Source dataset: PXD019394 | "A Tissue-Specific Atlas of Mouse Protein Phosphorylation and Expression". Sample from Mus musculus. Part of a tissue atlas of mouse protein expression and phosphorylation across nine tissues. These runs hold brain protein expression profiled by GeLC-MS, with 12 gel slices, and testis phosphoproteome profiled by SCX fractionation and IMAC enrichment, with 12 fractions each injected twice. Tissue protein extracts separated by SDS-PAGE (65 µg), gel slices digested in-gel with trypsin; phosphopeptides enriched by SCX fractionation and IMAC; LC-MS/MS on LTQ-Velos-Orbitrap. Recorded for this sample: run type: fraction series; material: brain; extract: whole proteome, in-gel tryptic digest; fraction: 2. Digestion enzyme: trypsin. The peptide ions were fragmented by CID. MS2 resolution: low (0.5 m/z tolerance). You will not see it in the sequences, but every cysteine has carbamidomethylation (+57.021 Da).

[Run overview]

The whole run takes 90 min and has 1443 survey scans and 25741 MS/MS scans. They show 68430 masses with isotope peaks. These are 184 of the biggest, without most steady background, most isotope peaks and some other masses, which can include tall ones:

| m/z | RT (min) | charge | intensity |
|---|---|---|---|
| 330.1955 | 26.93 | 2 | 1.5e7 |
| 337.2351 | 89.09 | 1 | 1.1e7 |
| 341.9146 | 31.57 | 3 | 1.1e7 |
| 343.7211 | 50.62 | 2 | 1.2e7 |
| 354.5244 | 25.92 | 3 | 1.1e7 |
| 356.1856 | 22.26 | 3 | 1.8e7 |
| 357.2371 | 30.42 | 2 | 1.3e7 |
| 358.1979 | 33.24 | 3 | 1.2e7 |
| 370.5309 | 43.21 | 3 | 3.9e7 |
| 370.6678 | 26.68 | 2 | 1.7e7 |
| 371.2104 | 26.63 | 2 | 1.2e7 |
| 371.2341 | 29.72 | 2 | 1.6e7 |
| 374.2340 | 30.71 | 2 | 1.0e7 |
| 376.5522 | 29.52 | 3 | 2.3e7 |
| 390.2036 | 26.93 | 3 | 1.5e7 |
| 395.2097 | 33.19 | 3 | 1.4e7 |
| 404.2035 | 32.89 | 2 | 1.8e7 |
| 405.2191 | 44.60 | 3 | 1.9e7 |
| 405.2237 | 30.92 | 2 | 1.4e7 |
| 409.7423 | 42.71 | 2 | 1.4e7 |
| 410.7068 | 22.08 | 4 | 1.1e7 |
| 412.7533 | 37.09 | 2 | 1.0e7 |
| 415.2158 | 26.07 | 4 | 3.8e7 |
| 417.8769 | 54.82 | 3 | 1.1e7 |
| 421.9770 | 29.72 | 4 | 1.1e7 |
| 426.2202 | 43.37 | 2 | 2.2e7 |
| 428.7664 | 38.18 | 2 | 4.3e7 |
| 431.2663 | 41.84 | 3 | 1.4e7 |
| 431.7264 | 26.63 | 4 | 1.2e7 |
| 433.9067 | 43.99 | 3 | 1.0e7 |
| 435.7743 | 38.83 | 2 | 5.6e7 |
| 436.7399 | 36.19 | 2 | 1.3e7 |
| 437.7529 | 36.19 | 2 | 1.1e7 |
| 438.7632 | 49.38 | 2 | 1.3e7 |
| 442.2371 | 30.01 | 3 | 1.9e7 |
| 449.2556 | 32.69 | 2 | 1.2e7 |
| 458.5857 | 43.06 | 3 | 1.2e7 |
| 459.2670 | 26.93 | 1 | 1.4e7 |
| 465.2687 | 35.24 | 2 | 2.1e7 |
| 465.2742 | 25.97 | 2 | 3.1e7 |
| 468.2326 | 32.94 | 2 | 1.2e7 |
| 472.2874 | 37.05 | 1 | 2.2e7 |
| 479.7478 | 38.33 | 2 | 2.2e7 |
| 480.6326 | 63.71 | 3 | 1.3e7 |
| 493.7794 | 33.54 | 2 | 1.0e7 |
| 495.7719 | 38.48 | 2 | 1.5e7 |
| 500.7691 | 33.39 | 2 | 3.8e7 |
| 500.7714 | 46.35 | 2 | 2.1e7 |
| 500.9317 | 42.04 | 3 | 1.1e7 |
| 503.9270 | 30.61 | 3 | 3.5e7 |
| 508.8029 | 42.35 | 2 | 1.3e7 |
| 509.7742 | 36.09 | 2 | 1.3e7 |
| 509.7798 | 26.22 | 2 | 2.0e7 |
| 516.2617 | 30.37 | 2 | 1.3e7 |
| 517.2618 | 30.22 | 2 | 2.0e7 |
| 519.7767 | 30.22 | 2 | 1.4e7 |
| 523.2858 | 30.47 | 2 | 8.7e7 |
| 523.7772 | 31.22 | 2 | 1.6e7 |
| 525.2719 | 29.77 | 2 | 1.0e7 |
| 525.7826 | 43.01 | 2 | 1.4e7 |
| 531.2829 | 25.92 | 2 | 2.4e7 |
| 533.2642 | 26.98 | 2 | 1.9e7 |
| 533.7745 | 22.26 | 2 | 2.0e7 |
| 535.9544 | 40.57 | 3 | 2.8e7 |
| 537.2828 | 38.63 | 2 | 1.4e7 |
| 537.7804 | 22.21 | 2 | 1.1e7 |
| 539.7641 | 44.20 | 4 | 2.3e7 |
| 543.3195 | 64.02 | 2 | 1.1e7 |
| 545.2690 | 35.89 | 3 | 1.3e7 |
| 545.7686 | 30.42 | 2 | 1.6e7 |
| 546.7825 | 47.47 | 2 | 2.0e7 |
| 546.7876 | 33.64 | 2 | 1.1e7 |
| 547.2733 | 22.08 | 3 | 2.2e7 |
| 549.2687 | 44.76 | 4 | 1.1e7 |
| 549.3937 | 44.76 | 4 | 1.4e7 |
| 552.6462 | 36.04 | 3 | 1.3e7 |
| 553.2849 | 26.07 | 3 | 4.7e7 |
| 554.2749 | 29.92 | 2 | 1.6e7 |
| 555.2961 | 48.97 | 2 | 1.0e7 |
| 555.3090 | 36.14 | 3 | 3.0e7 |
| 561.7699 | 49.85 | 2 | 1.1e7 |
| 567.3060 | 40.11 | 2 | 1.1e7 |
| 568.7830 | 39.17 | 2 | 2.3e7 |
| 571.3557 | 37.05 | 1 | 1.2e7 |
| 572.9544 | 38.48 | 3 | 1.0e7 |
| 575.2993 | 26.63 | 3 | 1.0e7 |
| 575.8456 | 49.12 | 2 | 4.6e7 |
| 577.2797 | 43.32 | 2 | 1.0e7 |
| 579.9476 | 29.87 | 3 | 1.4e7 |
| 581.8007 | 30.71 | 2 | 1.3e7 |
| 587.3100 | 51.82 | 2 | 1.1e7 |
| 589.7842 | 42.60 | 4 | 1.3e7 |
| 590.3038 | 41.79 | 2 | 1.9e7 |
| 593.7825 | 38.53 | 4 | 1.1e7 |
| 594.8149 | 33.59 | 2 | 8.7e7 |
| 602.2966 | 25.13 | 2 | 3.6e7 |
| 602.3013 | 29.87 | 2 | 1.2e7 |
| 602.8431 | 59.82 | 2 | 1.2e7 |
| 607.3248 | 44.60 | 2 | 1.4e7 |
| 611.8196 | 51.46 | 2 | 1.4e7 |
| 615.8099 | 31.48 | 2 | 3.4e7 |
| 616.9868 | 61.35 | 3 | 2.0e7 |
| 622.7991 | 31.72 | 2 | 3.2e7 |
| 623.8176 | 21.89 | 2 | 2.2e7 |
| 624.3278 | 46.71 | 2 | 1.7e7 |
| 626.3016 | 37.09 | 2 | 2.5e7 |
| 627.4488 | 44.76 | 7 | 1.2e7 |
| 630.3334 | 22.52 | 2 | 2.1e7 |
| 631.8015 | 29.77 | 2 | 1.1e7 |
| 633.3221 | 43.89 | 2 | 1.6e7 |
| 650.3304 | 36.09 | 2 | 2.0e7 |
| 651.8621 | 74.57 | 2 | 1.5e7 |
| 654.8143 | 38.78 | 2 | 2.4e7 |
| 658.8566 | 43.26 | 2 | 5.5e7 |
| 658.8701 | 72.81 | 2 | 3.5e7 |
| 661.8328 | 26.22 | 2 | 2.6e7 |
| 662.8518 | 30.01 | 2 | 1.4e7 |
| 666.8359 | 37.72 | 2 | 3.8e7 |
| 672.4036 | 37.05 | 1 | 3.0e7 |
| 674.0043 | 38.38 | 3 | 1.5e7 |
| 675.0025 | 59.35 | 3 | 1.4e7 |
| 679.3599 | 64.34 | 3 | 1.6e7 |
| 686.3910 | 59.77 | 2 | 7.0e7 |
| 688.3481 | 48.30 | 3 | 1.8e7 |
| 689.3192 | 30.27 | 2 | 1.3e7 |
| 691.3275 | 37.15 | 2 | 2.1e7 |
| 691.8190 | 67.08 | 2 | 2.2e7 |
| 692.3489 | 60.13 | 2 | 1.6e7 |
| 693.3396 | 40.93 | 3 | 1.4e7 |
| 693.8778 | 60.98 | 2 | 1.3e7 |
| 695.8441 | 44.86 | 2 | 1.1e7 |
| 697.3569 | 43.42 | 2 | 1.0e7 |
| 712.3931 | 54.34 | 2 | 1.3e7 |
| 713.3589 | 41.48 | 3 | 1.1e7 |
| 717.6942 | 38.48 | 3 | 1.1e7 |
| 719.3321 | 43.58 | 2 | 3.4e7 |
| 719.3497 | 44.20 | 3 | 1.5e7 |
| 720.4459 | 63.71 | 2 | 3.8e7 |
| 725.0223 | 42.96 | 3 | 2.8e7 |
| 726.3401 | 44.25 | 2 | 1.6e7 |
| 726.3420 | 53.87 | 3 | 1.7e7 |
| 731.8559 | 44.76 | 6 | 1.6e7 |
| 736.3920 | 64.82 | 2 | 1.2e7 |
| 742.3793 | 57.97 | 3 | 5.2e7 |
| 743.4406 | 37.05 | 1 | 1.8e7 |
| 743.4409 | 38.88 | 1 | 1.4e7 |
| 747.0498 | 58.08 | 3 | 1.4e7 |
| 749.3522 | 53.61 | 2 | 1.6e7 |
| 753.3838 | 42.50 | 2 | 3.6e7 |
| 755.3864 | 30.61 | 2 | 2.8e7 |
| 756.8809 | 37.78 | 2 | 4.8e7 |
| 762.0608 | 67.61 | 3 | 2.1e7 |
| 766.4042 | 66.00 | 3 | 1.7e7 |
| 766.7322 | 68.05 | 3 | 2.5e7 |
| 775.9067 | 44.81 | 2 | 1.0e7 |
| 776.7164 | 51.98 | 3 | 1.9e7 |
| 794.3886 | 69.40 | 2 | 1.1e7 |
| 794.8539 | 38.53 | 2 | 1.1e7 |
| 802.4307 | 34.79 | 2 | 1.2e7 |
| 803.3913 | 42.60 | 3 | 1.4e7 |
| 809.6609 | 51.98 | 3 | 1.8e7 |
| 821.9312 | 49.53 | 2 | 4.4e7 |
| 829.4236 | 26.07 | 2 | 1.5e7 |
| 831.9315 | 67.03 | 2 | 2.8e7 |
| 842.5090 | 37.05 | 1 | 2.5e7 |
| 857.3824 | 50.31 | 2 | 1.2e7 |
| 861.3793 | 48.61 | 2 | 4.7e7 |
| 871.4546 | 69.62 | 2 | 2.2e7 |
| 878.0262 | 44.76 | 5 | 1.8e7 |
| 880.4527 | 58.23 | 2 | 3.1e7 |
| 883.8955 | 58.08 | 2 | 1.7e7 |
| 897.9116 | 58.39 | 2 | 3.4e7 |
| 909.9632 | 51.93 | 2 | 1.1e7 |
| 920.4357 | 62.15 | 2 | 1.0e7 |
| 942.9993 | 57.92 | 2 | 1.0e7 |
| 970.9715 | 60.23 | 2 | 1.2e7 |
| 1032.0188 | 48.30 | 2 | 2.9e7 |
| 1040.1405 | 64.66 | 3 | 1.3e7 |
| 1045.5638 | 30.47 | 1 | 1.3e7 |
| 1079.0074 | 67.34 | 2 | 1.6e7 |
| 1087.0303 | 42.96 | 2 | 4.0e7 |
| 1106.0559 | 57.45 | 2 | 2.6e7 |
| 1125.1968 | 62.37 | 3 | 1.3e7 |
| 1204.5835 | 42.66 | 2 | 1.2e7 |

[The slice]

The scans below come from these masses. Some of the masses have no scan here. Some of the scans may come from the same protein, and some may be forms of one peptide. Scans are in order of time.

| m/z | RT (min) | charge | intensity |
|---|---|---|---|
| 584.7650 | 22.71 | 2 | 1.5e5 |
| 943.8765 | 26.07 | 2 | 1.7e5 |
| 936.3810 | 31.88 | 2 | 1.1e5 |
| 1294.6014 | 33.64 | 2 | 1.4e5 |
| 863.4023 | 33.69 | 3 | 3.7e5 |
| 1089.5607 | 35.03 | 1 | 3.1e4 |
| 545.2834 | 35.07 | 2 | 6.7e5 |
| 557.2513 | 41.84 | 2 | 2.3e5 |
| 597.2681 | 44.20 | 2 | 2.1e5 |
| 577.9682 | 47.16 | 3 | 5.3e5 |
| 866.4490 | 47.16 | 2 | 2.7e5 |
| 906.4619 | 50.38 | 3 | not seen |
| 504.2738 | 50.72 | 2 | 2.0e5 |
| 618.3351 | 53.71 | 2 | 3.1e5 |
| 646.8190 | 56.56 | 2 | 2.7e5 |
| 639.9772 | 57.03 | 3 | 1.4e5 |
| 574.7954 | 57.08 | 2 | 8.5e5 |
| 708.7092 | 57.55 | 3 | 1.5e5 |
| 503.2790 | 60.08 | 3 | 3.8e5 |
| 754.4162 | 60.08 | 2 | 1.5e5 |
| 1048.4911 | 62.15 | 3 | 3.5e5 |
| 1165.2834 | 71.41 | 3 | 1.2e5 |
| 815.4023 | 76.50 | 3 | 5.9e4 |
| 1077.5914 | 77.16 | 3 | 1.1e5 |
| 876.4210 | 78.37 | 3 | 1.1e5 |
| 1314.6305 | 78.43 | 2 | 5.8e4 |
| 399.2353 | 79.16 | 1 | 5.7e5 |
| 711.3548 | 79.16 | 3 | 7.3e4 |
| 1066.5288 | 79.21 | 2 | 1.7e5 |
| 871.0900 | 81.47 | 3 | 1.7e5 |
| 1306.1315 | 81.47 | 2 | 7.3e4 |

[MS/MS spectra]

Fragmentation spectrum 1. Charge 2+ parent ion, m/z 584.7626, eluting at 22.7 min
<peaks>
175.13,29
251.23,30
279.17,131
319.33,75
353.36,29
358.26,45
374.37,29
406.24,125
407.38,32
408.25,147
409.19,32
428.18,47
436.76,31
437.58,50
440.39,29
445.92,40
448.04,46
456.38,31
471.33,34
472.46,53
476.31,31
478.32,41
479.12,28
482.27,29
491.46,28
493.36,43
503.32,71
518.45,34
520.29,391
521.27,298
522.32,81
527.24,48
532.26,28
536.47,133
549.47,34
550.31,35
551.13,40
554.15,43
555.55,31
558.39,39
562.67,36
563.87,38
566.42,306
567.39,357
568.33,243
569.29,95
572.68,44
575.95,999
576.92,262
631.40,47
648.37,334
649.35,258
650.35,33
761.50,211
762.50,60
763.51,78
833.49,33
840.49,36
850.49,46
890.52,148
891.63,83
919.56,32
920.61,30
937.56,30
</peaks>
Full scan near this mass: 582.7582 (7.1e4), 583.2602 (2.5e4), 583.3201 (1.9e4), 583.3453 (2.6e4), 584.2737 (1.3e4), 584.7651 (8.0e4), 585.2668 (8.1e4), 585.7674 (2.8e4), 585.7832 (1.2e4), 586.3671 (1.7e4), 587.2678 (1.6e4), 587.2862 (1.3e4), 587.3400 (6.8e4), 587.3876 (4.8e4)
Likeliest peptide: YDELQNSSGR
Match probability: 99%
Other possibilities: none in contention
Interpreted peaks: {"parent-H2O++": 575.95, "y5": 520.29, "y6": 648.37, "b4": 521.27, "b5": 649.35, "y7": 761.50, "y8": 890.52, "b3": 408.25, "b2": 279.17, "y4": 406.24, "y8 iso1": 891.63, "b4 iso1": 522.32, "b6": 763.51, "y3": 319.33, "y7 iso1": 762.50, "b7": 850.49, "a4": 493.36, "b7-NH3": 833.49, "b5 iso1": 650.35, "y4 iso1": 407.38, "b3 iso1": 409.19, "a2": 251.23, "b8": 937.56, "y1": 175.13}

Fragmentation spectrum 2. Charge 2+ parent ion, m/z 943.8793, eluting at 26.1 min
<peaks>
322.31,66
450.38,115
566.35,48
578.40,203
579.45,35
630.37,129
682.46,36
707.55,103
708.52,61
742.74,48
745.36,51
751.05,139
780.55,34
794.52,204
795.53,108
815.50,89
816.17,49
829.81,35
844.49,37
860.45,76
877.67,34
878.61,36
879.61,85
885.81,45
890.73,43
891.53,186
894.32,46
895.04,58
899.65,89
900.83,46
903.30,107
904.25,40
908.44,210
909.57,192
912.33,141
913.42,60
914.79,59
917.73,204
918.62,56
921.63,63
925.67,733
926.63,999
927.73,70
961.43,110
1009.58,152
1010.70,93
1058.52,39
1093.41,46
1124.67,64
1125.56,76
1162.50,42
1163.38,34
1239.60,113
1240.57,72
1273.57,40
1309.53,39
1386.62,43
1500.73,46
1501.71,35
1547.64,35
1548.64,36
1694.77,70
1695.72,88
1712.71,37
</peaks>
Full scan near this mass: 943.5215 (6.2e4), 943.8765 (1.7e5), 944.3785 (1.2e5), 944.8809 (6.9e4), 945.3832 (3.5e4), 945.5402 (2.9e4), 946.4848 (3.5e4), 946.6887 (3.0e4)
Likeliest peptide: EQENM(+15.99)DDTNSEQQFR
Match probability: 99%
Other possibilities: none in contention
Interpreted peaks: {"y7": 908.44, "y6": 794.52, "y4": 578.40, "y7-NH3": 891.53, "y8": 1009.58, "y12++": 751.05, "b5-H2O": 630.37, "y3": 450.38, "y10": 1239.60, "b8-H2O": 961.43, "y6 iso1": 795.53, "y5": 707.55, "y8 iso1": 1010.70, "y13++": 815.50, "b14-NH3": 1695.72, "y14++": 879.61, "b7-H2O": 860.45, "y10 iso1": 1240.57, "b14-H2O": 1694.77, "y2": 322.31, "y9": 1124.67, "y5 iso1": 708.52, "b6-H2O": 745.36, "y12": 1500.73, "b9": 1093.41, "y11": 1386.62, "b10-H2O": 1162.50, "b11": 1309.53, "b14": 1712.71, "b13-NH3": 1548.64, "y12 iso1": 1501.71, "y4 iso1": 579.45, "b13-H2O": 1547.64, "b10-H2O iso1": 1163.38}

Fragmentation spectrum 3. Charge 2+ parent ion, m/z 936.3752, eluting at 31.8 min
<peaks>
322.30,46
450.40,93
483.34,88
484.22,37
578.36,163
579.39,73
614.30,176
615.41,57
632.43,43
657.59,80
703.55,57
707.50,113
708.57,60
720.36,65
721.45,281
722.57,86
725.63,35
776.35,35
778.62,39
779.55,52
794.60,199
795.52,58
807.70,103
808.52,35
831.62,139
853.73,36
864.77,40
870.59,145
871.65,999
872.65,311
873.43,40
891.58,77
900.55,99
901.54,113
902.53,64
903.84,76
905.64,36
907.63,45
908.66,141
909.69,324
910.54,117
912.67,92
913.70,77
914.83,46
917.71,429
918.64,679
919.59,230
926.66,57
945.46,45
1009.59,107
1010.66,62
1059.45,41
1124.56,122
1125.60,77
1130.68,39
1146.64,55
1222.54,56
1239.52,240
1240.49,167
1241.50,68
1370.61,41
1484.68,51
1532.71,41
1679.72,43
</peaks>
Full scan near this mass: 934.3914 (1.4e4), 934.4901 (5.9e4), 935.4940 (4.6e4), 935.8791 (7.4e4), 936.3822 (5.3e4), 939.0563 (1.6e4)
Likeliest peptide: EQENMDDTNSEQQFR isolated at M+1
Match probability: 90%
Other possibilities: none in contention
Interpreted peaks: {"y14++": 871.65, "y10": 1239.52, "y6": 794.60, "b5-H2O": 614.30, "y10 iso1": 1240.49, "y4": 578.36, "y7": 908.66, "y9": 1124.56, "y5": 707.50, "y8": 1009.59, "y13++": 807.70, "y3": 450.40, "b4-H2O": 483.34, "y9 iso1": 1125.60, "y7-NH3": 891.58, "y4 iso1": 579.39, "y8 iso1": 1010.66, "y5 iso1": 708.57, "y6 iso1": 795.52, "y10-NH3": 1222.54, "b10-H2O": 1146.64, "y12": 1484.68, "y2": 322.30, "b8-H2O": 945.46, "b5": 632.43, "b14-NH3": 1679.72, "b13-NH3": 1532.71, "y11": 1370.61, "b9-H2O": 1059.45, "y6-H2O": 776.35}

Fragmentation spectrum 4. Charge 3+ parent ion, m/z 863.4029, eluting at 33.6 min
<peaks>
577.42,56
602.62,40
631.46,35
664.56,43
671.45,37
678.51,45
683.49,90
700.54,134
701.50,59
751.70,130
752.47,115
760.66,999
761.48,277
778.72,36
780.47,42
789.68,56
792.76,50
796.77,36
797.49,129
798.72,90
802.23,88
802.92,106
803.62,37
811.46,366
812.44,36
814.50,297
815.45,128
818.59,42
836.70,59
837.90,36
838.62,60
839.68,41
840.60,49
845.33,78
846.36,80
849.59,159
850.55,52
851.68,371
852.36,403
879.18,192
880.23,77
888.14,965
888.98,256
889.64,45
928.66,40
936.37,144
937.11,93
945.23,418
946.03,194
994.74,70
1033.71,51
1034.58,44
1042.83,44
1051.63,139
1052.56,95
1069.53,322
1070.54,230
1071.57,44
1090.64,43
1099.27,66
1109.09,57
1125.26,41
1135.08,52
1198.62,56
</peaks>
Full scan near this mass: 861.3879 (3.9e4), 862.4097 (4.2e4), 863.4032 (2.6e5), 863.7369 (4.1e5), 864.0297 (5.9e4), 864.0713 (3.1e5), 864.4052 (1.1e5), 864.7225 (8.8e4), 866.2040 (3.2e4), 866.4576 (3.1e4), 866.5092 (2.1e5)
Likeliest peptide: STGQLNVNPGTPGSGGGGGGSGNTTTAER
Match probability: 90%
Other possibilities: none in contention
Interpreted peaks: {"y18++": 760.66, "y21++": 888.14, "y22++": 945.23, "b11": 1069.53, "b8": 814.50, "b11 iso1": 1070.54, "y21-H2O++": 879.18, "y8": 849.59, "y9": 936.37, "y24++ or b11-H2O": 1051.63, "b7": 700.54, "b8-NH3": 797.49, "b8 iso1": 815.45, "y16++ or b7-NH3": 683.49, "y23++": 994.74, "b7 iso1": 701.50, "y5": 577.42, "y8 iso1": 850.55, "y6": 678.51}

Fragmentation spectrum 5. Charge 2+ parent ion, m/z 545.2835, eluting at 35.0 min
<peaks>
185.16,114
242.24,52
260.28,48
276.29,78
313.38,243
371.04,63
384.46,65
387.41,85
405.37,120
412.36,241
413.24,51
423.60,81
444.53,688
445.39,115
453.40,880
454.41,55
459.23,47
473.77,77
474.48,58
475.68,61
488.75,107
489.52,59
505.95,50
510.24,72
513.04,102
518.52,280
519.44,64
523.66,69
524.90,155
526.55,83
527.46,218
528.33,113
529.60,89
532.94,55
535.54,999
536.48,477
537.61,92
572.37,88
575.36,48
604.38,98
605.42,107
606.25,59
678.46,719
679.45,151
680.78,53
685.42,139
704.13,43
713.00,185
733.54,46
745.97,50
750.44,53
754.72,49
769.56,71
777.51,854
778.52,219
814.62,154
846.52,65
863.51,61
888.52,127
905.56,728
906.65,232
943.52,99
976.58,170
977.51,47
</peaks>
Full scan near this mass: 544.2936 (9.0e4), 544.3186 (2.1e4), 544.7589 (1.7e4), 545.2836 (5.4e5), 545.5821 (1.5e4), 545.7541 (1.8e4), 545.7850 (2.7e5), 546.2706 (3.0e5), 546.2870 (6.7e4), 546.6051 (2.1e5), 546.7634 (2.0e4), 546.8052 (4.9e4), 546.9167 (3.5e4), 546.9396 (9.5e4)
Likeliest peptide: IAQVCLEEK
Match probability: 99%
Other possibilities: none in contention
Interpreted peaks: {"y7++": 453.40, "y6": 777.51, "y7": 905.56, "y5": 678.46, "y7-H2O++": 444.53, "y4": 518.52, "b3": 313.38, "b4": 412.36, "y7 iso1": 906.65, "y6 iso1": 778.52, "y8": 976.58, "b7": 814.62, "y5 iso1": 679.45, "b6": 685.42, "y7-NH3": 888.52, "y3": 405.37, "b2": 185.16, "b8": 943.52, "b5": 572.37, "y2": 276.29, "a4": 384.46, "y4 iso1": 519.44, "b4 iso1": 413.24, "y8 iso1": 977.51}

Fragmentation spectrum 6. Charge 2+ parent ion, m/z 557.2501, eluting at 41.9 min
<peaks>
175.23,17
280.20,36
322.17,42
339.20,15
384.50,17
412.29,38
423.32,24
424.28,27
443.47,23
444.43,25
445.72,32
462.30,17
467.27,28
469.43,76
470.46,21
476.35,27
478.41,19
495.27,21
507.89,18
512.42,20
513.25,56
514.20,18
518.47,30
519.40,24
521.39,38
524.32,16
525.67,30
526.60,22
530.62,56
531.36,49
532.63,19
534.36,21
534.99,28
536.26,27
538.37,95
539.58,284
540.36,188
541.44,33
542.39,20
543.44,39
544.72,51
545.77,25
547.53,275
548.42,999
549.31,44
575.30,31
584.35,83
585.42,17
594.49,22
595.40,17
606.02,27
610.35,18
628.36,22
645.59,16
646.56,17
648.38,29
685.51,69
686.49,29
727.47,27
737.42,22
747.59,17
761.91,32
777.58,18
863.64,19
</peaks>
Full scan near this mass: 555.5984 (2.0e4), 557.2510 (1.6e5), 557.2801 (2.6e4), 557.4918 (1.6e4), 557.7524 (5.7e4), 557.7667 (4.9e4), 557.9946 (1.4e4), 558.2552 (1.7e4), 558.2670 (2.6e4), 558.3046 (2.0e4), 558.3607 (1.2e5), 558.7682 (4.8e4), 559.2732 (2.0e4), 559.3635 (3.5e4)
Likeliest peptide: QN(+0.98)GQTDFFR
Match probability: 90%
Other possibilities: none in contention
Interpreted peaks: {"parent-H2O++": 548.42, "y4": 584.35, "y3": 469.43, "y5": 685.51, "b5-NH3": 513.25, "b4-NH3": 412.29, "y5 iso1": 686.49, "b6-NH3": 628.36, "y3 iso1": 470.46, "b5-H2O": 512.42, "b5-NH3 iso1": 514.20, "y4 iso1": 585.42}

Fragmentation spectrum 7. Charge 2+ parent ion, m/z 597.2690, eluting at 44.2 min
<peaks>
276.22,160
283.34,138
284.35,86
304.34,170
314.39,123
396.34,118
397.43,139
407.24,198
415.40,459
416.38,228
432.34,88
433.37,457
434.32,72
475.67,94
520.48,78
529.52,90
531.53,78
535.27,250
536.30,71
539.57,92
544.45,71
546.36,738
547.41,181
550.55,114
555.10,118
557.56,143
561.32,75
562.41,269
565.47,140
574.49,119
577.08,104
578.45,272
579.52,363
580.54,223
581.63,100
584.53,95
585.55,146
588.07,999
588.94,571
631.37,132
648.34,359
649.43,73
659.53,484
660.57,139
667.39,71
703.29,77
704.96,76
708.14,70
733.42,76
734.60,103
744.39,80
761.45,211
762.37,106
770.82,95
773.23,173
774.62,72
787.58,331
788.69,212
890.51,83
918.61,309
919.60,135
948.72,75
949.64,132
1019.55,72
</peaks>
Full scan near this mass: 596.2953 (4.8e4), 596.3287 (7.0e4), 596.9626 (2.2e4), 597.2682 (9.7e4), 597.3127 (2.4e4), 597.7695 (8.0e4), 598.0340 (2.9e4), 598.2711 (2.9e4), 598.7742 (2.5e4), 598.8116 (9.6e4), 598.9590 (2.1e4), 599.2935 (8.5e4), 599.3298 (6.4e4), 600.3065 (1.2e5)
Likeliest peptide: CDMQILEER
Match probability: 99%
Other possibilities: none in contention
Interpreted peaks: {"parent-H2O++": 588.07, "y4": 546.36, "y5": 659.53, "y3": 433.37, "b5": 648.34, "y6": 787.58, "y7": 918.61, "b4": 535.27, "y6 iso1": 788.69, "b6": 761.45, "b3": 407.24, "y4 iso1": 547.41, "y2": 304.34, "b2": 276.22, "y5 iso1": 660.57, "y7 iso1": 919.60, "b5-NH3": 631.37, "b6 iso1": 762.37, "b7": 890.51, "b6-NH3": 744.39, "a6": 733.42, "b5 iso1": 649.43, "y3 iso1": 434.32, "b8": 1019.55, "b4 iso1": 536.30}

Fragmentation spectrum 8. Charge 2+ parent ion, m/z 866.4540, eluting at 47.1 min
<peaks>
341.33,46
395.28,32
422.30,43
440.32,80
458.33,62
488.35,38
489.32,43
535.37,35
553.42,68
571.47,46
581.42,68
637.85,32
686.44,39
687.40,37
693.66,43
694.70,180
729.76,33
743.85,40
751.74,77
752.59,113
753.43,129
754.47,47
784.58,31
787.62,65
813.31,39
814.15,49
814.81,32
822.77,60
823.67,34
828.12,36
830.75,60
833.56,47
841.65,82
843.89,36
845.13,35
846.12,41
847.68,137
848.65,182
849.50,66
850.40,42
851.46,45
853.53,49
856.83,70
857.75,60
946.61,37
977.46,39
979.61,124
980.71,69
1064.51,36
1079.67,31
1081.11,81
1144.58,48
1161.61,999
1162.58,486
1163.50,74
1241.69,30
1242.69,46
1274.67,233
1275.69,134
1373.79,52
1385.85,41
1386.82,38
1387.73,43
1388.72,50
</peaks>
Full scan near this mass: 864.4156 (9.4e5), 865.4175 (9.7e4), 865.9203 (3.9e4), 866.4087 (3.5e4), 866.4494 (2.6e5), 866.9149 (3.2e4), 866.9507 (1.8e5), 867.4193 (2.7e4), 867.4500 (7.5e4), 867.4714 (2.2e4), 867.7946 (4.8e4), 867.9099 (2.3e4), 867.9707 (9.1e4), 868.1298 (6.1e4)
Likeliest peptide: SASLVLPSYQHSDLSK
Match probability: 90%
Other possibilities: none in contention
Interpreted peaks: {"y10": 1161.61, "y10 iso1": 1162.58, "y11": 1274.67, "y11 iso1": 1275.69, "b5-H2O": 440.32, "y10++": 581.42, "b6-H2O": 553.42, "b5": 458.33, "y12": 1373.79, "y10-NH3": 1144.58, "b4-H2O": 341.33, "a12": 1242.69, "b6": 571.47, "y8++": 489.32, "b13": 1385.85, "y6": 686.44, "y8": 977.46, "b13 iso1": 1386.82, "y9": 1064.51}

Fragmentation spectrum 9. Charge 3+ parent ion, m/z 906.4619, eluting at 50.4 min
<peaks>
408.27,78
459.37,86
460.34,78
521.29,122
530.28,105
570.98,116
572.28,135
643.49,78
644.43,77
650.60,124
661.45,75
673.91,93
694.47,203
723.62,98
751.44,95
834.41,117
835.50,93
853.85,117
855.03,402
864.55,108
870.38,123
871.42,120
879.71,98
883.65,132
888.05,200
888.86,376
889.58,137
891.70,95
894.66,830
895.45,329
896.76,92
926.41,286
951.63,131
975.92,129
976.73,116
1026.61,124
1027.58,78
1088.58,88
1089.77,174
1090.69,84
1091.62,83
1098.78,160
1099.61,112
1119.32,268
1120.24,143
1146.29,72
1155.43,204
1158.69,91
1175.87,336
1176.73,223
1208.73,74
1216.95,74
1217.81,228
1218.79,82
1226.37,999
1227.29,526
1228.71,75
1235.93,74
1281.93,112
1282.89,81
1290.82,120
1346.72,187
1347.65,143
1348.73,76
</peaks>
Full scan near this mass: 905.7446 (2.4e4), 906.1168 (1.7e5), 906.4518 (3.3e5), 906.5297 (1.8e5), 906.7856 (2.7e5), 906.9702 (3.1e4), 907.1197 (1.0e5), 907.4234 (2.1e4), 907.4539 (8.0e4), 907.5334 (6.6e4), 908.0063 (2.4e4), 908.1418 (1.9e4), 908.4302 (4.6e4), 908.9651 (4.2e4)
Likeliest peptide: HQTLGQTGTYALVGSNHSLTEICTK isolated at M+1
Match probability: 85%
Other possibilities: none in contention
Interpreted peaks: {"y23++": 1226.37, "y22++": 1175.87, "y21++": 1119.32, "b22++": 1155.43, "y12": 1346.72, "b21-H2O++": 1089.77, "b21++": 1098.78, "y12 iso1": 1347.65, "b17++": 883.65, "y8": 951.63, "y5": 650.60, "y19++": 1026.61, "y4": 521.29, "y7": 864.55, "y13++": 723.62, "y6": 751.44, "y12++": 673.91, "b11": 1158.69, "y9": 1088.58, "y3": 408.27, "b22-H2O++": 1146.29}

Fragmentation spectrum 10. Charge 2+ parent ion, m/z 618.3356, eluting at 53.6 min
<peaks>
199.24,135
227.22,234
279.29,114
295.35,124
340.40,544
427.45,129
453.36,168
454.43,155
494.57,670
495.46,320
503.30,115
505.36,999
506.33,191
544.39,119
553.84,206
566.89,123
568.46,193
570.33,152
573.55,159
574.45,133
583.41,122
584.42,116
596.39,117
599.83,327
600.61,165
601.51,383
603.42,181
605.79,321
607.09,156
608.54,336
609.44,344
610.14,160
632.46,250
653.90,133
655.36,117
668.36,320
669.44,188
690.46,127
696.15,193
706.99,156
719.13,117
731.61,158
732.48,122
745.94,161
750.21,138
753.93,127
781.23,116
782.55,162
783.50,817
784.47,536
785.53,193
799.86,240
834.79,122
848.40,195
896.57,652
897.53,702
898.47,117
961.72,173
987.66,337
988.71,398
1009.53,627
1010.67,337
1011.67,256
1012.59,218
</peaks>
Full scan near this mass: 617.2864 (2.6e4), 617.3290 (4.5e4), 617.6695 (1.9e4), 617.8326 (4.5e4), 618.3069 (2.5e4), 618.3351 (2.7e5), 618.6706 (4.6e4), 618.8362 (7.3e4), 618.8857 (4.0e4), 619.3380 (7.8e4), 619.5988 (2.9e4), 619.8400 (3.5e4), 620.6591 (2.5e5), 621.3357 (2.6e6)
Likeliest peptide: LLIIDYSENR
Match probability: 99%
Other possibilities: none in contention
Interpreted peaks: {"y4": 505.36, "y6": 783.50, "y7": 896.57, "y8": 1009.53, "b3": 340.40, "y6 iso1": 784.47, "parent-H2O++": 609.44, "y8 iso1": 1010.67, "y5": 668.36, "b2": 227.22, "b5": 568.46, "y4 iso1": 506.33, "b4": 453.36, "b6": 731.61, "a2": 199.24}

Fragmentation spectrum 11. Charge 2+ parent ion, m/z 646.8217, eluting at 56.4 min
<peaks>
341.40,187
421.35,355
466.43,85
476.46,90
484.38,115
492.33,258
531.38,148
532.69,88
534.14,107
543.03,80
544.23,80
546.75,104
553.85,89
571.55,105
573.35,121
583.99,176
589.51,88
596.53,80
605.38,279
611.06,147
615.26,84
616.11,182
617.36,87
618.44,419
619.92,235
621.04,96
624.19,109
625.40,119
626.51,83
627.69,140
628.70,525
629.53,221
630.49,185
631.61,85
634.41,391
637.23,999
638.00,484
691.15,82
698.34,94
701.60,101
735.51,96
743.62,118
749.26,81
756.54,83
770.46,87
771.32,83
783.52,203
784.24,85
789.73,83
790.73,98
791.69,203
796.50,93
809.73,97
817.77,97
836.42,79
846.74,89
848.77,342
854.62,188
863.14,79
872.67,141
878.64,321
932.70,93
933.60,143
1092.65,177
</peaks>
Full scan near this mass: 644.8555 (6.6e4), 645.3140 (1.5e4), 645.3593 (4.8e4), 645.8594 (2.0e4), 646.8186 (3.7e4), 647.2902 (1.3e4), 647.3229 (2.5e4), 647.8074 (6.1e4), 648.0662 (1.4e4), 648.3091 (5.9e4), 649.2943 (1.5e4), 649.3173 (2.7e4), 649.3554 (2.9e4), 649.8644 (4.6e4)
Likeliest peptide: EATLSWLANCK
Match probability: 98%
Other possibilities: none in contention
Interpreted peaks: {"y3": 421.35, "y7": 878.64, "y5": 605.38, "y4": 492.33, "b7-H2O": 783.52, "y6": 791.69, "b8-H2O": 854.62, "y9": 1092.65, "b8": 872.67, "b5-H2O": 484.38}

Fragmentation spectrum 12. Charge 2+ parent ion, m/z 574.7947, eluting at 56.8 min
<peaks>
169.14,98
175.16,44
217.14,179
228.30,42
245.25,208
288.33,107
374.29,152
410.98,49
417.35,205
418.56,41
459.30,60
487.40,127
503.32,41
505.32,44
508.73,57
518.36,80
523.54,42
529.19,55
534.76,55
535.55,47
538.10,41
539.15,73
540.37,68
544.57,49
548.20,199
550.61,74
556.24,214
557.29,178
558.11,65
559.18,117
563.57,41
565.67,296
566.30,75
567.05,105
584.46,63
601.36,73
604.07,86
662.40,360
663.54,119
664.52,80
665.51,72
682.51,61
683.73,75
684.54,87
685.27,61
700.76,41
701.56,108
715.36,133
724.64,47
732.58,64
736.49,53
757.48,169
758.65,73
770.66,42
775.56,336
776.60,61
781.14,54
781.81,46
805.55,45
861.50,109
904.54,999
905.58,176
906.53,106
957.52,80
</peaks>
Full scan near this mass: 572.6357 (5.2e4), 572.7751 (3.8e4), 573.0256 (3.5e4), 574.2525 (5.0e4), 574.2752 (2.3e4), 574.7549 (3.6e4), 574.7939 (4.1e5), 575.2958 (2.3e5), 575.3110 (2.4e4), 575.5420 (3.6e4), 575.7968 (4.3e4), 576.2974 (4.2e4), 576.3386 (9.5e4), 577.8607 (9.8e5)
Likeliest peptide: LMELNMEIR
Match probability: 99%
Other possibilities: none in contention
Interpreted peaks: {"y7": 904.54, "y5": 662.40, "y6": 775.56, "b2": 245.25, "y3": 417.35, "a2": 217.14, "y7 iso1": 905.58, "y6-H2O": 757.48, "b3": 374.29, "b6-NH3": 715.36, "b4": 487.40, "y5 iso1": 663.54, "b7": 861.50, "y2": 288.33, "b8-NH3": 957.52, "y8++": 518.36, "y6-H2O iso1": 758.65, "b5": 601.36, "b6": 732.58, "b5-NH3": 584.46, "y6 iso1": 776.60, "y1": 175.16}

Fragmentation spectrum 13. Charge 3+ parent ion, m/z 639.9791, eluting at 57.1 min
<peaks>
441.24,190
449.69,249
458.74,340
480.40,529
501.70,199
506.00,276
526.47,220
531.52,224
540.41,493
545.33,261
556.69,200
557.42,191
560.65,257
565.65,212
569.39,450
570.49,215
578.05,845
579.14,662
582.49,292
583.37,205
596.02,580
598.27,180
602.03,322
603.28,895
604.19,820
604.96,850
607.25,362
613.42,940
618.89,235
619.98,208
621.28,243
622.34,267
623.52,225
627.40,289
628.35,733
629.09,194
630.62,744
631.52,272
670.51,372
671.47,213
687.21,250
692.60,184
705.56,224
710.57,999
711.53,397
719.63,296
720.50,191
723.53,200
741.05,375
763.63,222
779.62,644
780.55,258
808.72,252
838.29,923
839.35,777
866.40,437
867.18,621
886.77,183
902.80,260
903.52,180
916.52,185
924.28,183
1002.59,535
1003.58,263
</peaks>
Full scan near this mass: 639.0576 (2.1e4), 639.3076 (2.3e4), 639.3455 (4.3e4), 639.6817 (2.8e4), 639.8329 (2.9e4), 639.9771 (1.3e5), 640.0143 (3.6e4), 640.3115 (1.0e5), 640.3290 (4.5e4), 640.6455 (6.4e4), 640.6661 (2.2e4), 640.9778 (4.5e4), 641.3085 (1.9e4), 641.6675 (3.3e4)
Likeliest peptide: ADGPPHGGVQYEMVSVFK
Match probability: 99%
Other possibilities: none in contention
Interpreted peaks: {"y6": 710.57, "y15++": 838.29, "b12++": 604.96, "y8": 1002.59, "y4": 480.40, "b11++": 540.41, "y16++": 866.40, "y6 iso1": 711.53, "y13++": 741.05, "b13++": 670.51, "b10++": 458.74, "y8 iso1": 1003.58, "b15++": 763.63, "b10": 916.52, "y17++": 924.28, "b17++": 886.77}

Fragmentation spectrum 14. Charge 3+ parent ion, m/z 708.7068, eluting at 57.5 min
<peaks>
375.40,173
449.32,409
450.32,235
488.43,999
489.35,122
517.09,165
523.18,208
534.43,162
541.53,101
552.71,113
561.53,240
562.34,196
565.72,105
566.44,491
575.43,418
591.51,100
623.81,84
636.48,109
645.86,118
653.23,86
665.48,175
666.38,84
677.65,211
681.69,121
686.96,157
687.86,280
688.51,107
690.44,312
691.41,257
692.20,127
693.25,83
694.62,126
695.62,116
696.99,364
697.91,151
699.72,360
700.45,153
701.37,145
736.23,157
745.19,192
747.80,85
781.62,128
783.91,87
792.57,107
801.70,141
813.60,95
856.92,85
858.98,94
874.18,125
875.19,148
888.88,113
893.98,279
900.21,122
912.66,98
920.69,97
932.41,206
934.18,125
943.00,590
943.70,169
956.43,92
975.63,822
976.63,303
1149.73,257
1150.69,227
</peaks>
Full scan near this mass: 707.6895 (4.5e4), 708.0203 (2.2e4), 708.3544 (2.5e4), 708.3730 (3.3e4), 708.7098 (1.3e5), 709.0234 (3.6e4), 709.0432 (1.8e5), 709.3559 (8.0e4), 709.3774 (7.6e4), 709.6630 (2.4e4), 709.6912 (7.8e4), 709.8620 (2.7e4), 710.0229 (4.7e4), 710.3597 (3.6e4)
Likeliest peptide: LIGQVHEVSSVPELLNM(+15.99)SR
Match probability: 90%
Other possibilities: none in contention
Interpreted peaks: {"y8++": 488.43, "y8 or b18++": 975.63, "b11-H2O++": 566.44, "b11++": 575.43, "b11": 1149.73, "b11 iso1": 1150.69, "y4": 523.18, "b17++": 932.41, "b14++": 745.19, "b15++": 801.70, "y5": 636.48, "b13++": 688.51, "y15++": 856.92}

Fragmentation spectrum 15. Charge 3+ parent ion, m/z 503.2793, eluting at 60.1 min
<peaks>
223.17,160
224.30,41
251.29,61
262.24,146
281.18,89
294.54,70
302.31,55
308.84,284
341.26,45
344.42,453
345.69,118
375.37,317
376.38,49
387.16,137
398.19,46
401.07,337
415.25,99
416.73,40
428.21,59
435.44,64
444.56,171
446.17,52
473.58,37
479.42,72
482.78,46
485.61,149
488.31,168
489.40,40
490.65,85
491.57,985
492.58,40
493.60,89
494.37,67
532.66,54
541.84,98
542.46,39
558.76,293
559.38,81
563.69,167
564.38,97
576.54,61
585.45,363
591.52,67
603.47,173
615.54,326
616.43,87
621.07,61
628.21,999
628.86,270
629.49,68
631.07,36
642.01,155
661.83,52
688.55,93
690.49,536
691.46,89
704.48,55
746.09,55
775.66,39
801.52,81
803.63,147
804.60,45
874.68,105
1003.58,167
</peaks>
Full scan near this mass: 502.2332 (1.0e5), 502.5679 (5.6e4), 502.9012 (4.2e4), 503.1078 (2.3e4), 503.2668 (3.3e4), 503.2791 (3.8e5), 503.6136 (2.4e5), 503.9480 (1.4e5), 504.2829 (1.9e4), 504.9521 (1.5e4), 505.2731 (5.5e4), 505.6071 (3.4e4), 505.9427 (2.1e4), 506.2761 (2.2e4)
Likeliest peptide: QPLSAHALSDLLSR
Match probability: 99%
Other possibilities: none in contention
Interpreted peaks: {"y6": 690.49, "b7-H2O++": 344.42, "y11++": 585.45, "b8-H2O++": 401.07, "y3": 375.37, "y5": 603.47, "b9-H2O++": 444.56, "y4": 488.31, "b10-NH3": 1003.58, "y12++": 642.01, "y7": 803.63, "y2": 262.24, "y8": 874.68, "y10++": 541.84, "y6 iso1": 691.46, "b8-NH3": 801.52, "b5-H2O": 479.42, "y5++": 302.31, "y3 iso1": 376.38, "y7 iso1": 804.60, "y4 iso1": 489.40}

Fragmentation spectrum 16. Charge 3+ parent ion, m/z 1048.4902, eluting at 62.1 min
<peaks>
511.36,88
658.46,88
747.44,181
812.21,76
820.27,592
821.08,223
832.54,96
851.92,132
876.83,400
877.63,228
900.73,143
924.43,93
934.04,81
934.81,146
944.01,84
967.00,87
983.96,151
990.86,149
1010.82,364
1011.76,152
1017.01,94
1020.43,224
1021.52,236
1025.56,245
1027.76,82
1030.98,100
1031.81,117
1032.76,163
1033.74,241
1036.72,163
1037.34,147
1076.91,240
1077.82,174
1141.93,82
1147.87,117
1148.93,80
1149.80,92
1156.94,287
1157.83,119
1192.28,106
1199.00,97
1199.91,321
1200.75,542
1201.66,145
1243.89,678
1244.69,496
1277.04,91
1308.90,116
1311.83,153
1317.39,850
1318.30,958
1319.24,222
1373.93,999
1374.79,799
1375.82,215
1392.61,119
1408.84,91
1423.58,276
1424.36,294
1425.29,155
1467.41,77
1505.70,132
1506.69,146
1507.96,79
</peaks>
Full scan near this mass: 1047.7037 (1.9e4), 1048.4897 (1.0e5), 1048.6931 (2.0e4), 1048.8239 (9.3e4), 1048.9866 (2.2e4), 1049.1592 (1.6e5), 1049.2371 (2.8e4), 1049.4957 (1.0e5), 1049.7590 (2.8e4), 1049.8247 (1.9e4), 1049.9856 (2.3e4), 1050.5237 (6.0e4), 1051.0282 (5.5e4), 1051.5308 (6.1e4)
Likeliest peptide: NPSVIFSSCGDLDLPEHQTSLVSSEDGPR
Match probability: 99%
Other possibilities: none in contention
Interpreted peaks: {"y25++": 1373.93, "y24++": 1317.39, "y23++": 1243.89, "y15++": 820.27, "y16++": 876.83, "y28+++": 1010.82, "y22++": 1199.91, "y21++": 1156.94, "y26++": 1423.58, "y20++": 1076.91, "a10": 1021.52, "y7": 747.44, "b17++": 934.81, "b14": 1505.70, "b13": 1392.61, "b22++": 1199.00, "b8": 832.54, "b21++": 1149.80, "b5": 511.36, "b6": 658.46, "y17++": 934.04}

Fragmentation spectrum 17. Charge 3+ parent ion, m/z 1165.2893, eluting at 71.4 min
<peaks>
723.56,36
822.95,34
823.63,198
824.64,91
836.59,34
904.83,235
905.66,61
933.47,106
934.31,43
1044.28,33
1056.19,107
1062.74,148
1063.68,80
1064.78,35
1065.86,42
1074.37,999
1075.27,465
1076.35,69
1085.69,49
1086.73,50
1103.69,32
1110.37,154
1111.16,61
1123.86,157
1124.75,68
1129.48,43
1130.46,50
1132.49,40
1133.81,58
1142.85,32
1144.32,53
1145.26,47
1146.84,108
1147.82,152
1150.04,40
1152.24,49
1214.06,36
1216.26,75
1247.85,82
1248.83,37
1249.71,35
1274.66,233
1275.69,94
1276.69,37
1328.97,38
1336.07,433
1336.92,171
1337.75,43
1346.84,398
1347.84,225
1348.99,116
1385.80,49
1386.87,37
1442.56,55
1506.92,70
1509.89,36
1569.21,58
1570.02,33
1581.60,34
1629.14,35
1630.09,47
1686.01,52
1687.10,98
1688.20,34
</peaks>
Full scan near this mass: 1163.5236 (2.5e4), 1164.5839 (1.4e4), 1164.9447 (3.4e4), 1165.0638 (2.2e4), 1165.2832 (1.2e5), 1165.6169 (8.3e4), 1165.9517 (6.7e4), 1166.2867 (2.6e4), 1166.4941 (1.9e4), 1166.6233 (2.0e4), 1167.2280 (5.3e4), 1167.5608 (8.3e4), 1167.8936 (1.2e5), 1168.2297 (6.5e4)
Likeliest peptide: no confident match

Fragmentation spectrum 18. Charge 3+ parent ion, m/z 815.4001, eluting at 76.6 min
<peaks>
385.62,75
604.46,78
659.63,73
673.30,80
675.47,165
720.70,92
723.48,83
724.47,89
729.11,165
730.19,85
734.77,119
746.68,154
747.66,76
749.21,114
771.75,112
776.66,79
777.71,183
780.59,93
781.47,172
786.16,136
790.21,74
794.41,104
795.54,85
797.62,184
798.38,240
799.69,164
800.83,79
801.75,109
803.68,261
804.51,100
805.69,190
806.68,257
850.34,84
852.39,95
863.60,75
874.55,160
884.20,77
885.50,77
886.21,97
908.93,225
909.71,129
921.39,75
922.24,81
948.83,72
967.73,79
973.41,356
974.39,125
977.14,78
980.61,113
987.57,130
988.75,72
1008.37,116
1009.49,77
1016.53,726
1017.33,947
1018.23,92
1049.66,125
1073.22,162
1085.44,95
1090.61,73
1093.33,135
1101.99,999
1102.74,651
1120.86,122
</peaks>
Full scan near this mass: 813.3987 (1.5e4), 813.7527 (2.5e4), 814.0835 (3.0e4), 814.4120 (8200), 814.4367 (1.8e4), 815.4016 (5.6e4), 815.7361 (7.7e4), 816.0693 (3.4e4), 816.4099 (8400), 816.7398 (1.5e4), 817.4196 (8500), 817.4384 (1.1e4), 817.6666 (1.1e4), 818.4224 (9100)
Likeliest peptide: LEGLSENTDYTVLLQAAQEATR with a sodium ion in place of a proton (+21.982 Da) (unlocalised)
Match probability: 90%
Other possibilities: none in contention
Interpreted peaks: {"y20++": 1101.99, "y18++": 1016.53, "y17++": 973.41, "y16++": 908.93, "y6": 675.47, "y19++": 1073.22, "y8": 874.55, "b14++": 786.16, "y9": 987.57, "b19++": 1049.66, "b20++": 1085.44, "b15++": 850.34, "y5": 604.46, "b16++": 885.50, "b17++": 921.39, "y9 iso1": 988.75}

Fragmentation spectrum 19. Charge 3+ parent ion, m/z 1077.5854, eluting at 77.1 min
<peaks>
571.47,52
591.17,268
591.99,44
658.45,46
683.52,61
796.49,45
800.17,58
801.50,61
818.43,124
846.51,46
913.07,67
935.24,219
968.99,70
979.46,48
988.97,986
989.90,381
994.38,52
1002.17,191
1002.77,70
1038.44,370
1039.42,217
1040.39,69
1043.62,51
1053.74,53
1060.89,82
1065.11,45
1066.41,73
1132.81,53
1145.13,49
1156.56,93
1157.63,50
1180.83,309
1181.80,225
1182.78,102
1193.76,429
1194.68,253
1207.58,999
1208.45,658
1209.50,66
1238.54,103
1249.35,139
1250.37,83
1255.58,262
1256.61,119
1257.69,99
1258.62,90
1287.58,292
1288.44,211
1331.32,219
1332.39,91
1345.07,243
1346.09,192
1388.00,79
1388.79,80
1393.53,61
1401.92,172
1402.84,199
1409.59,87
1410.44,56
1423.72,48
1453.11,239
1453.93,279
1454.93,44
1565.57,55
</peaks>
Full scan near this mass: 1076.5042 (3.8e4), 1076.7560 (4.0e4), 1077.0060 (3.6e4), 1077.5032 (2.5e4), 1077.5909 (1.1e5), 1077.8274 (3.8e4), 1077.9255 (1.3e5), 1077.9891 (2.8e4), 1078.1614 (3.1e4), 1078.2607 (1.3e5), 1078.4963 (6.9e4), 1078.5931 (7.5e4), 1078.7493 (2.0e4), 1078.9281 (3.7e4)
Likeliest peptide: INVSEDCPQLVPTEEILIPVGEVKPITLK
Match probability: 90%
Other possibilities: none in contention
Interpreted peaks: {"y22++": 1207.58, "y18++": 988.97, "y19++": 1038.44, "y11": 1180.83, "y23++": 1287.58, "b13": 1453.93, "y11++": 591.17, "b11": 1255.58, "y24++": 1345.07, "y26++": 1453.11, "y11 iso1": 1181.80, "y27+++": 1002.17, "b7": 818.43, "b11 iso1": 1256.61, "b11-NH3": 1238.54, "b10": 1156.56, "y25++": 1409.59, "b16++": 913.07, "b7-NH3": 801.50, "y5": 571.47, "b9": 1043.62, "b10 iso1": 1157.63, "b6": 658.45, "b13 iso1": 1454.93}

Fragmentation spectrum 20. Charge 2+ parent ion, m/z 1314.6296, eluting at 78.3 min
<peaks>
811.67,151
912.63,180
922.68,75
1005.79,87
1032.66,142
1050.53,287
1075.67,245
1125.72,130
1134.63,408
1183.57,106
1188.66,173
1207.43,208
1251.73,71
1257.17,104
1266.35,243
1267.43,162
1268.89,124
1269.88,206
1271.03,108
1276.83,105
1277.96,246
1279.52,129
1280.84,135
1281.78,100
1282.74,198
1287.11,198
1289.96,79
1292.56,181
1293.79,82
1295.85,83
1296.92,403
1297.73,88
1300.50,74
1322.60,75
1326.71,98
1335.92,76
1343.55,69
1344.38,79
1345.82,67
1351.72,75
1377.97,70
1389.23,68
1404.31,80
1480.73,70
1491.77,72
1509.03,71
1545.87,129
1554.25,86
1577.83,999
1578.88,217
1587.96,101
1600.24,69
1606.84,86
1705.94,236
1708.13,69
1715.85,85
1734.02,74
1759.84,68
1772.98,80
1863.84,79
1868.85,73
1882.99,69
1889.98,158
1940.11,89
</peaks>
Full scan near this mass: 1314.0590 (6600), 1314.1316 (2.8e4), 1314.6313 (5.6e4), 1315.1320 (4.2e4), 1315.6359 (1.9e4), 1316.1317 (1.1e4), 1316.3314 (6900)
Likeliest peptide: TLTM(+15.99)QPAYQPEYLYTGGFDFLR isolated at M+1
Match probability: 99%
Other possibilities: none in contention
Interpreted peaks: {"y13": 1577.83, "b9": 1050.53, "y9": 1075.67, "y14": 1705.94, "y13 iso1": 1578.88, "y20++": 1207.43, "y8": 912.63, "y10": 1188.66, "y7": 811.67, "b9-H2O": 1032.66, "b11": 1276.83, "y16": 1940.11, "b14": 1715.85, "y11": 1351.72, "b8": 922.68, "y15": 1868.85, "y12": 1480.73}

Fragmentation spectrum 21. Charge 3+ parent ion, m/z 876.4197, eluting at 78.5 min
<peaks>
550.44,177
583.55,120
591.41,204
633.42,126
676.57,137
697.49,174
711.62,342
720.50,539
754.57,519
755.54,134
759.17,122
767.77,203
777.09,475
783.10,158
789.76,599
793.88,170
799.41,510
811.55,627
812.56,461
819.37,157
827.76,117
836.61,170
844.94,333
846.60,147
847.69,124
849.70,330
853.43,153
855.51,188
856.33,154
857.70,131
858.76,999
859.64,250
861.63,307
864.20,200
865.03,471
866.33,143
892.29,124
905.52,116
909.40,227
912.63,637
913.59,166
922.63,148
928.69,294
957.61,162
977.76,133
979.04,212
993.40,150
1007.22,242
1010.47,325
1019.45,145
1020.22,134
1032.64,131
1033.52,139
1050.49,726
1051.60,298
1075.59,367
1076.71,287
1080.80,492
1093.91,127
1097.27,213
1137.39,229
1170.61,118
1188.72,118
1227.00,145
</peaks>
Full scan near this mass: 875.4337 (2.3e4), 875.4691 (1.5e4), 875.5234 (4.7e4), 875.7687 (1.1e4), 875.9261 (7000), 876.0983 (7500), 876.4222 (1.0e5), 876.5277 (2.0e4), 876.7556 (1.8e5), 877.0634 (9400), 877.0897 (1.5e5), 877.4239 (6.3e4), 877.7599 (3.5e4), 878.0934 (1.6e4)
Likeliest peptide: TLTM(+15.99)QPAYQPEYLYTGGFDFLR
Match probability: 99%
Other possibilities: none in contention
Interpreted peaks: {"b14++": 858.76, "b9": 1050.49, "y8": 912.63, "y7": 811.55, "y13++": 789.76, "b12++": 720.50, "y6": 754.57, "b13++": 777.09, "y9": 1075.59, "b12-H2O++": 711.62, "b14-H2O++": 849.70, "b9 iso1": 1051.60, "y9 iso1": 1076.71, "b19++": 1097.27, "b5": 591.41, "y4": 550.44, "y5": 697.49, "y8 iso1": 913.59, "y14++": 853.43, "b8": 922.63, "y17++": 1019.45, "y11++": 676.57, "y6 iso1": 755.54, "b9-H2O": 1032.64, "y10": 1188.72, "b20++ or y10-H2O": 1170.61, "b8-NH3": 905.52}

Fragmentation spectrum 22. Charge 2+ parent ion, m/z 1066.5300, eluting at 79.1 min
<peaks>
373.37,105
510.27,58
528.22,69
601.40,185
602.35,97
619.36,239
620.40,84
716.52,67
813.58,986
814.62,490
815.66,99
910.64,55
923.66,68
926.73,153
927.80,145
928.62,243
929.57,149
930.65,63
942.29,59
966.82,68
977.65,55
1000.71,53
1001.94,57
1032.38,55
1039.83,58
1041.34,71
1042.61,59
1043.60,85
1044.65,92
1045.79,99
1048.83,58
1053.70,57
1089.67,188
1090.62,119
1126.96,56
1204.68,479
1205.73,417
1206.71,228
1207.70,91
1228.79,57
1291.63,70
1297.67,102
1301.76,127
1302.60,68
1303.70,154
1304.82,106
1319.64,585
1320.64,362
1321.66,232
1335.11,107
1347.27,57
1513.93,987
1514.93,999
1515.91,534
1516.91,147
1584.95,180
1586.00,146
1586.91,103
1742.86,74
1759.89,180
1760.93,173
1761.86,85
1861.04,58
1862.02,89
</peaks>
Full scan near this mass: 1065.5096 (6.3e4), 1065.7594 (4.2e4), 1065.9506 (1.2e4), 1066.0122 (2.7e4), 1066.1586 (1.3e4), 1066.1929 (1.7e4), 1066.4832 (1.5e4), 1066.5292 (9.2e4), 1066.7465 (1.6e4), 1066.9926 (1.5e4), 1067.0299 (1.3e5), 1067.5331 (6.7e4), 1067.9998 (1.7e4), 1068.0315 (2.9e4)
Likeliest peptide: SGGCWAPLVDYLPETITPR
Match probability: 99%
Other possibilities: none in contention
Interpreted peaks: {"y13 iso1": 1514.93, "y13": 1513.93, "y7": 813.58, "b12": 1319.64, "y7 iso1": 814.62, "y10": 1204.68, "y10 iso1": 1205.73, "b12 iso1": 1320.64, "b9": 928.62, "b6": 619.36, "y9": 1089.67, "b6-H2O": 601.40, "y14": 1584.95, "b16": 1759.89, "b16 iso1": 1760.93, "y11": 1303.70, "y8": 926.73, "b9 iso1": 929.57, "y14 iso1": 1586.00, "b12-H2O": 1301.76, "y9 iso1": 1090.62, "y11 iso1": 1304.82, "y3": 373.37, "b6-H2O iso1": 602.35, "b10": 1043.60, "b6 iso1": 620.40, "b16-NH3": 1742.86, "a12": 1291.63, "b12-H2O iso1": 1302.60, "y6": 716.52, "b17": 1861.04, "b9-H2O": 910.64}

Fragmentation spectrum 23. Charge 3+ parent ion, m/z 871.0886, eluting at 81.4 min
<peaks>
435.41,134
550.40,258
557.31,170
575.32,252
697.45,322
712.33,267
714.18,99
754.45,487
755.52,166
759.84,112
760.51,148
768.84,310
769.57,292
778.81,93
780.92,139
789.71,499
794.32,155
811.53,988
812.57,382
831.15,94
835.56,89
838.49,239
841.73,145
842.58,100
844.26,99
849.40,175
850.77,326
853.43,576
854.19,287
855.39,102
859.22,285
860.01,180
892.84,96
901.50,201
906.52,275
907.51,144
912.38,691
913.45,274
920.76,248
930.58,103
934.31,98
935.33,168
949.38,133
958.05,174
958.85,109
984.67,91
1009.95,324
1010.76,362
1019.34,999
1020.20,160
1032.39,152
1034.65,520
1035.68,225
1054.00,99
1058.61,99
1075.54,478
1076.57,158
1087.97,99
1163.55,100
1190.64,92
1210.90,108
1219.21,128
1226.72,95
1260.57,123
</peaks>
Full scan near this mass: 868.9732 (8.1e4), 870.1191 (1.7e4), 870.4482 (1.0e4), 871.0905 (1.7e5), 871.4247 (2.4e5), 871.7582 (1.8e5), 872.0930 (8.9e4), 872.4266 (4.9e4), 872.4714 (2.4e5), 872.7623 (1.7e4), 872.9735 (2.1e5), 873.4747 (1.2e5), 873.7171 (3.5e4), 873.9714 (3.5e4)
Against scan 21, the neutral mass is about 15.99 Da lighter. Recurring here: that scan's y5, y6, y7, y8, y9, y13++, y14++ and y17++. Shifted by that mass, divided by the ion's charge: scan 21's b5 to 575.32, b8 to 906.52, b9 to 1034.65, b12++ to 712.33, b13++ to 768.84.
Likeliest peptide: TLTMQPAYQPEYLYTGGFDFLR
Match probability: 99%
Other possibilities: none in contention
Interpreted peaks: {"y17++": 1019.34, "y7": 811.53, "y8": 912.38, "y14++": 853.43, "b9": 1034.65, "y13++": 789.71, "y6": 754.45, "y9": 1075.54, "y7 iso1": 812.57, "b14++": 850.77, "y5": 697.45, "b13++": 768.84, "b8": 906.52, "y8 iso1": 913.45, "b12++": 712.33, "y4": 550.40, "b5": 575.32, "b9 iso1": 1035.68, "b17++": 958.05, "b5-H2O": 557.31, "y15++": 935.33, "y6 iso1": 755.52, "y9 iso1": 1076.57, "b8 iso1": 907.51, "y3": 435.41, "b21++": 1219.21, "b11": 1260.57, "y9-NH3": 1058.61}

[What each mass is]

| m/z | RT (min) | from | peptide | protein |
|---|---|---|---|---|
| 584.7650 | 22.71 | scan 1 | YDELQNSSGR | Fry |
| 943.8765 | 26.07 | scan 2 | EQENM(+15.99)DDTNSEQQFR | Fry |
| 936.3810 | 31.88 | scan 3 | EQENMDDTNSEQQFR isolated at M+1 | Fry |
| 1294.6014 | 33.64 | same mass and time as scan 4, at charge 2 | STGQLNVNPGTPGSGGGGGGSGNTTTAER | Fry |
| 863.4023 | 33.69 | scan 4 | STGQLNVNPGTPGSGGGGGGSGNTTTAER | Fry |
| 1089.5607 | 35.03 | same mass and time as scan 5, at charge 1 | IAQVCLEEK | Fry |
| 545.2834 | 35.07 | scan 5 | IAQVCLEEK | Fry |
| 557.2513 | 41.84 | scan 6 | QN(+0.98)GQTDFFR | Tnr |
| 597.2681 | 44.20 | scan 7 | CDMQILEER | Fry |
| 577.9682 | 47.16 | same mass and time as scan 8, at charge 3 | SASLVLPSYQHSDLSK | Fry |
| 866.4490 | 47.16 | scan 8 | SASLVLPSYQHSDLSK | Fry |
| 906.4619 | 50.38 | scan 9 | HQTLGQTGTYALVGSNHSLTEICTK isolated at M+1 | Fry |
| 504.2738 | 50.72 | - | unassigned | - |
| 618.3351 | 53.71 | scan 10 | LLIIDYSENR | Plxna2 |
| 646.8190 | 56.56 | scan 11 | EATLSWLANCK | Fry |
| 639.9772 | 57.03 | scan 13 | ADGPPHGGVQYEMVSVFK | Plxna2 |
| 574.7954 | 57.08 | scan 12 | LMELNMEIR | Fry |
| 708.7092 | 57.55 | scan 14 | LIGQVHEVSSVPELLNM(+15.99)SR | Fry |
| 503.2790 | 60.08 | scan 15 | QPLSAHALSDLLSR | Fry |
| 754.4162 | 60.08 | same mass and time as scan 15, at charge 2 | QPLSAHALSDLLSR | Fry |
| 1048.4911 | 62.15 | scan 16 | NPSVIFSSCGDLDLPEHQTSLVSSEDGPR | Fry |
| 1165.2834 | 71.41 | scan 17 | unassigned | - |
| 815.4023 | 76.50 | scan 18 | LEGLSENTDYTVLLQAAQEATR and a sodium ion in place of a proton (+21.982 Da), position not fixed by the fragments | Tnr |
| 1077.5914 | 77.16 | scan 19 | INVSEDCPQLVPTEEILIPVGEVKPITLK | Plxna2 |
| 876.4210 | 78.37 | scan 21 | TLTM(+15.99)QPAYQPEYLYTGGFDFLR | Fry |
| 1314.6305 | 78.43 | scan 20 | TLTM(+15.99)QPAYQPEYLYTGGFDFLR isolated at M+1 | Fry |
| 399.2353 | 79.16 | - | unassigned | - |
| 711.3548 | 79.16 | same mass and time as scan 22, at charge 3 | SGGCWAPLVDYLPETITPR | Fry |
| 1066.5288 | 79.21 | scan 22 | SGGCWAPLVDYLPETITPR | Fry |
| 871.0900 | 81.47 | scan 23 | TLTMQPAYQPEYLYTGGFDFLR | Fry |
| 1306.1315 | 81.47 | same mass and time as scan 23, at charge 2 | TLTMQPAYQPEYLYTGGFDFLR | Fry |

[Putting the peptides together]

- Scans 1, 2, 3, 4, 5, 7, 8, 9, 11, 12, 14, 15, 16, 20, 21, 22 and 23: 14 peptides of Protein furry homolog (Fry, E9Q8I9). These scans cover residues 1616-1634, 1721-1742, 1879-1892, 1955-1983, 2178-2186, 2302-2317, 2352-2361, 2421-2464, 2502-2510, 2798-2808, 2855-2873 and 2961-2994 of its 3020 residues.
- Scans 6 and 18: 2 peptides of Tenascin-R (Tnr, Q8BYI9). These scans cover residues 1096-1117 and 1184-1192 of its 1358 residues.
- Scans 10, 13 and 19: 3 peptides of Plexin-A2 (Plxna2, P70207). These scans cover residues 116-125, 460-477 and 695-723 of its 1894 residues.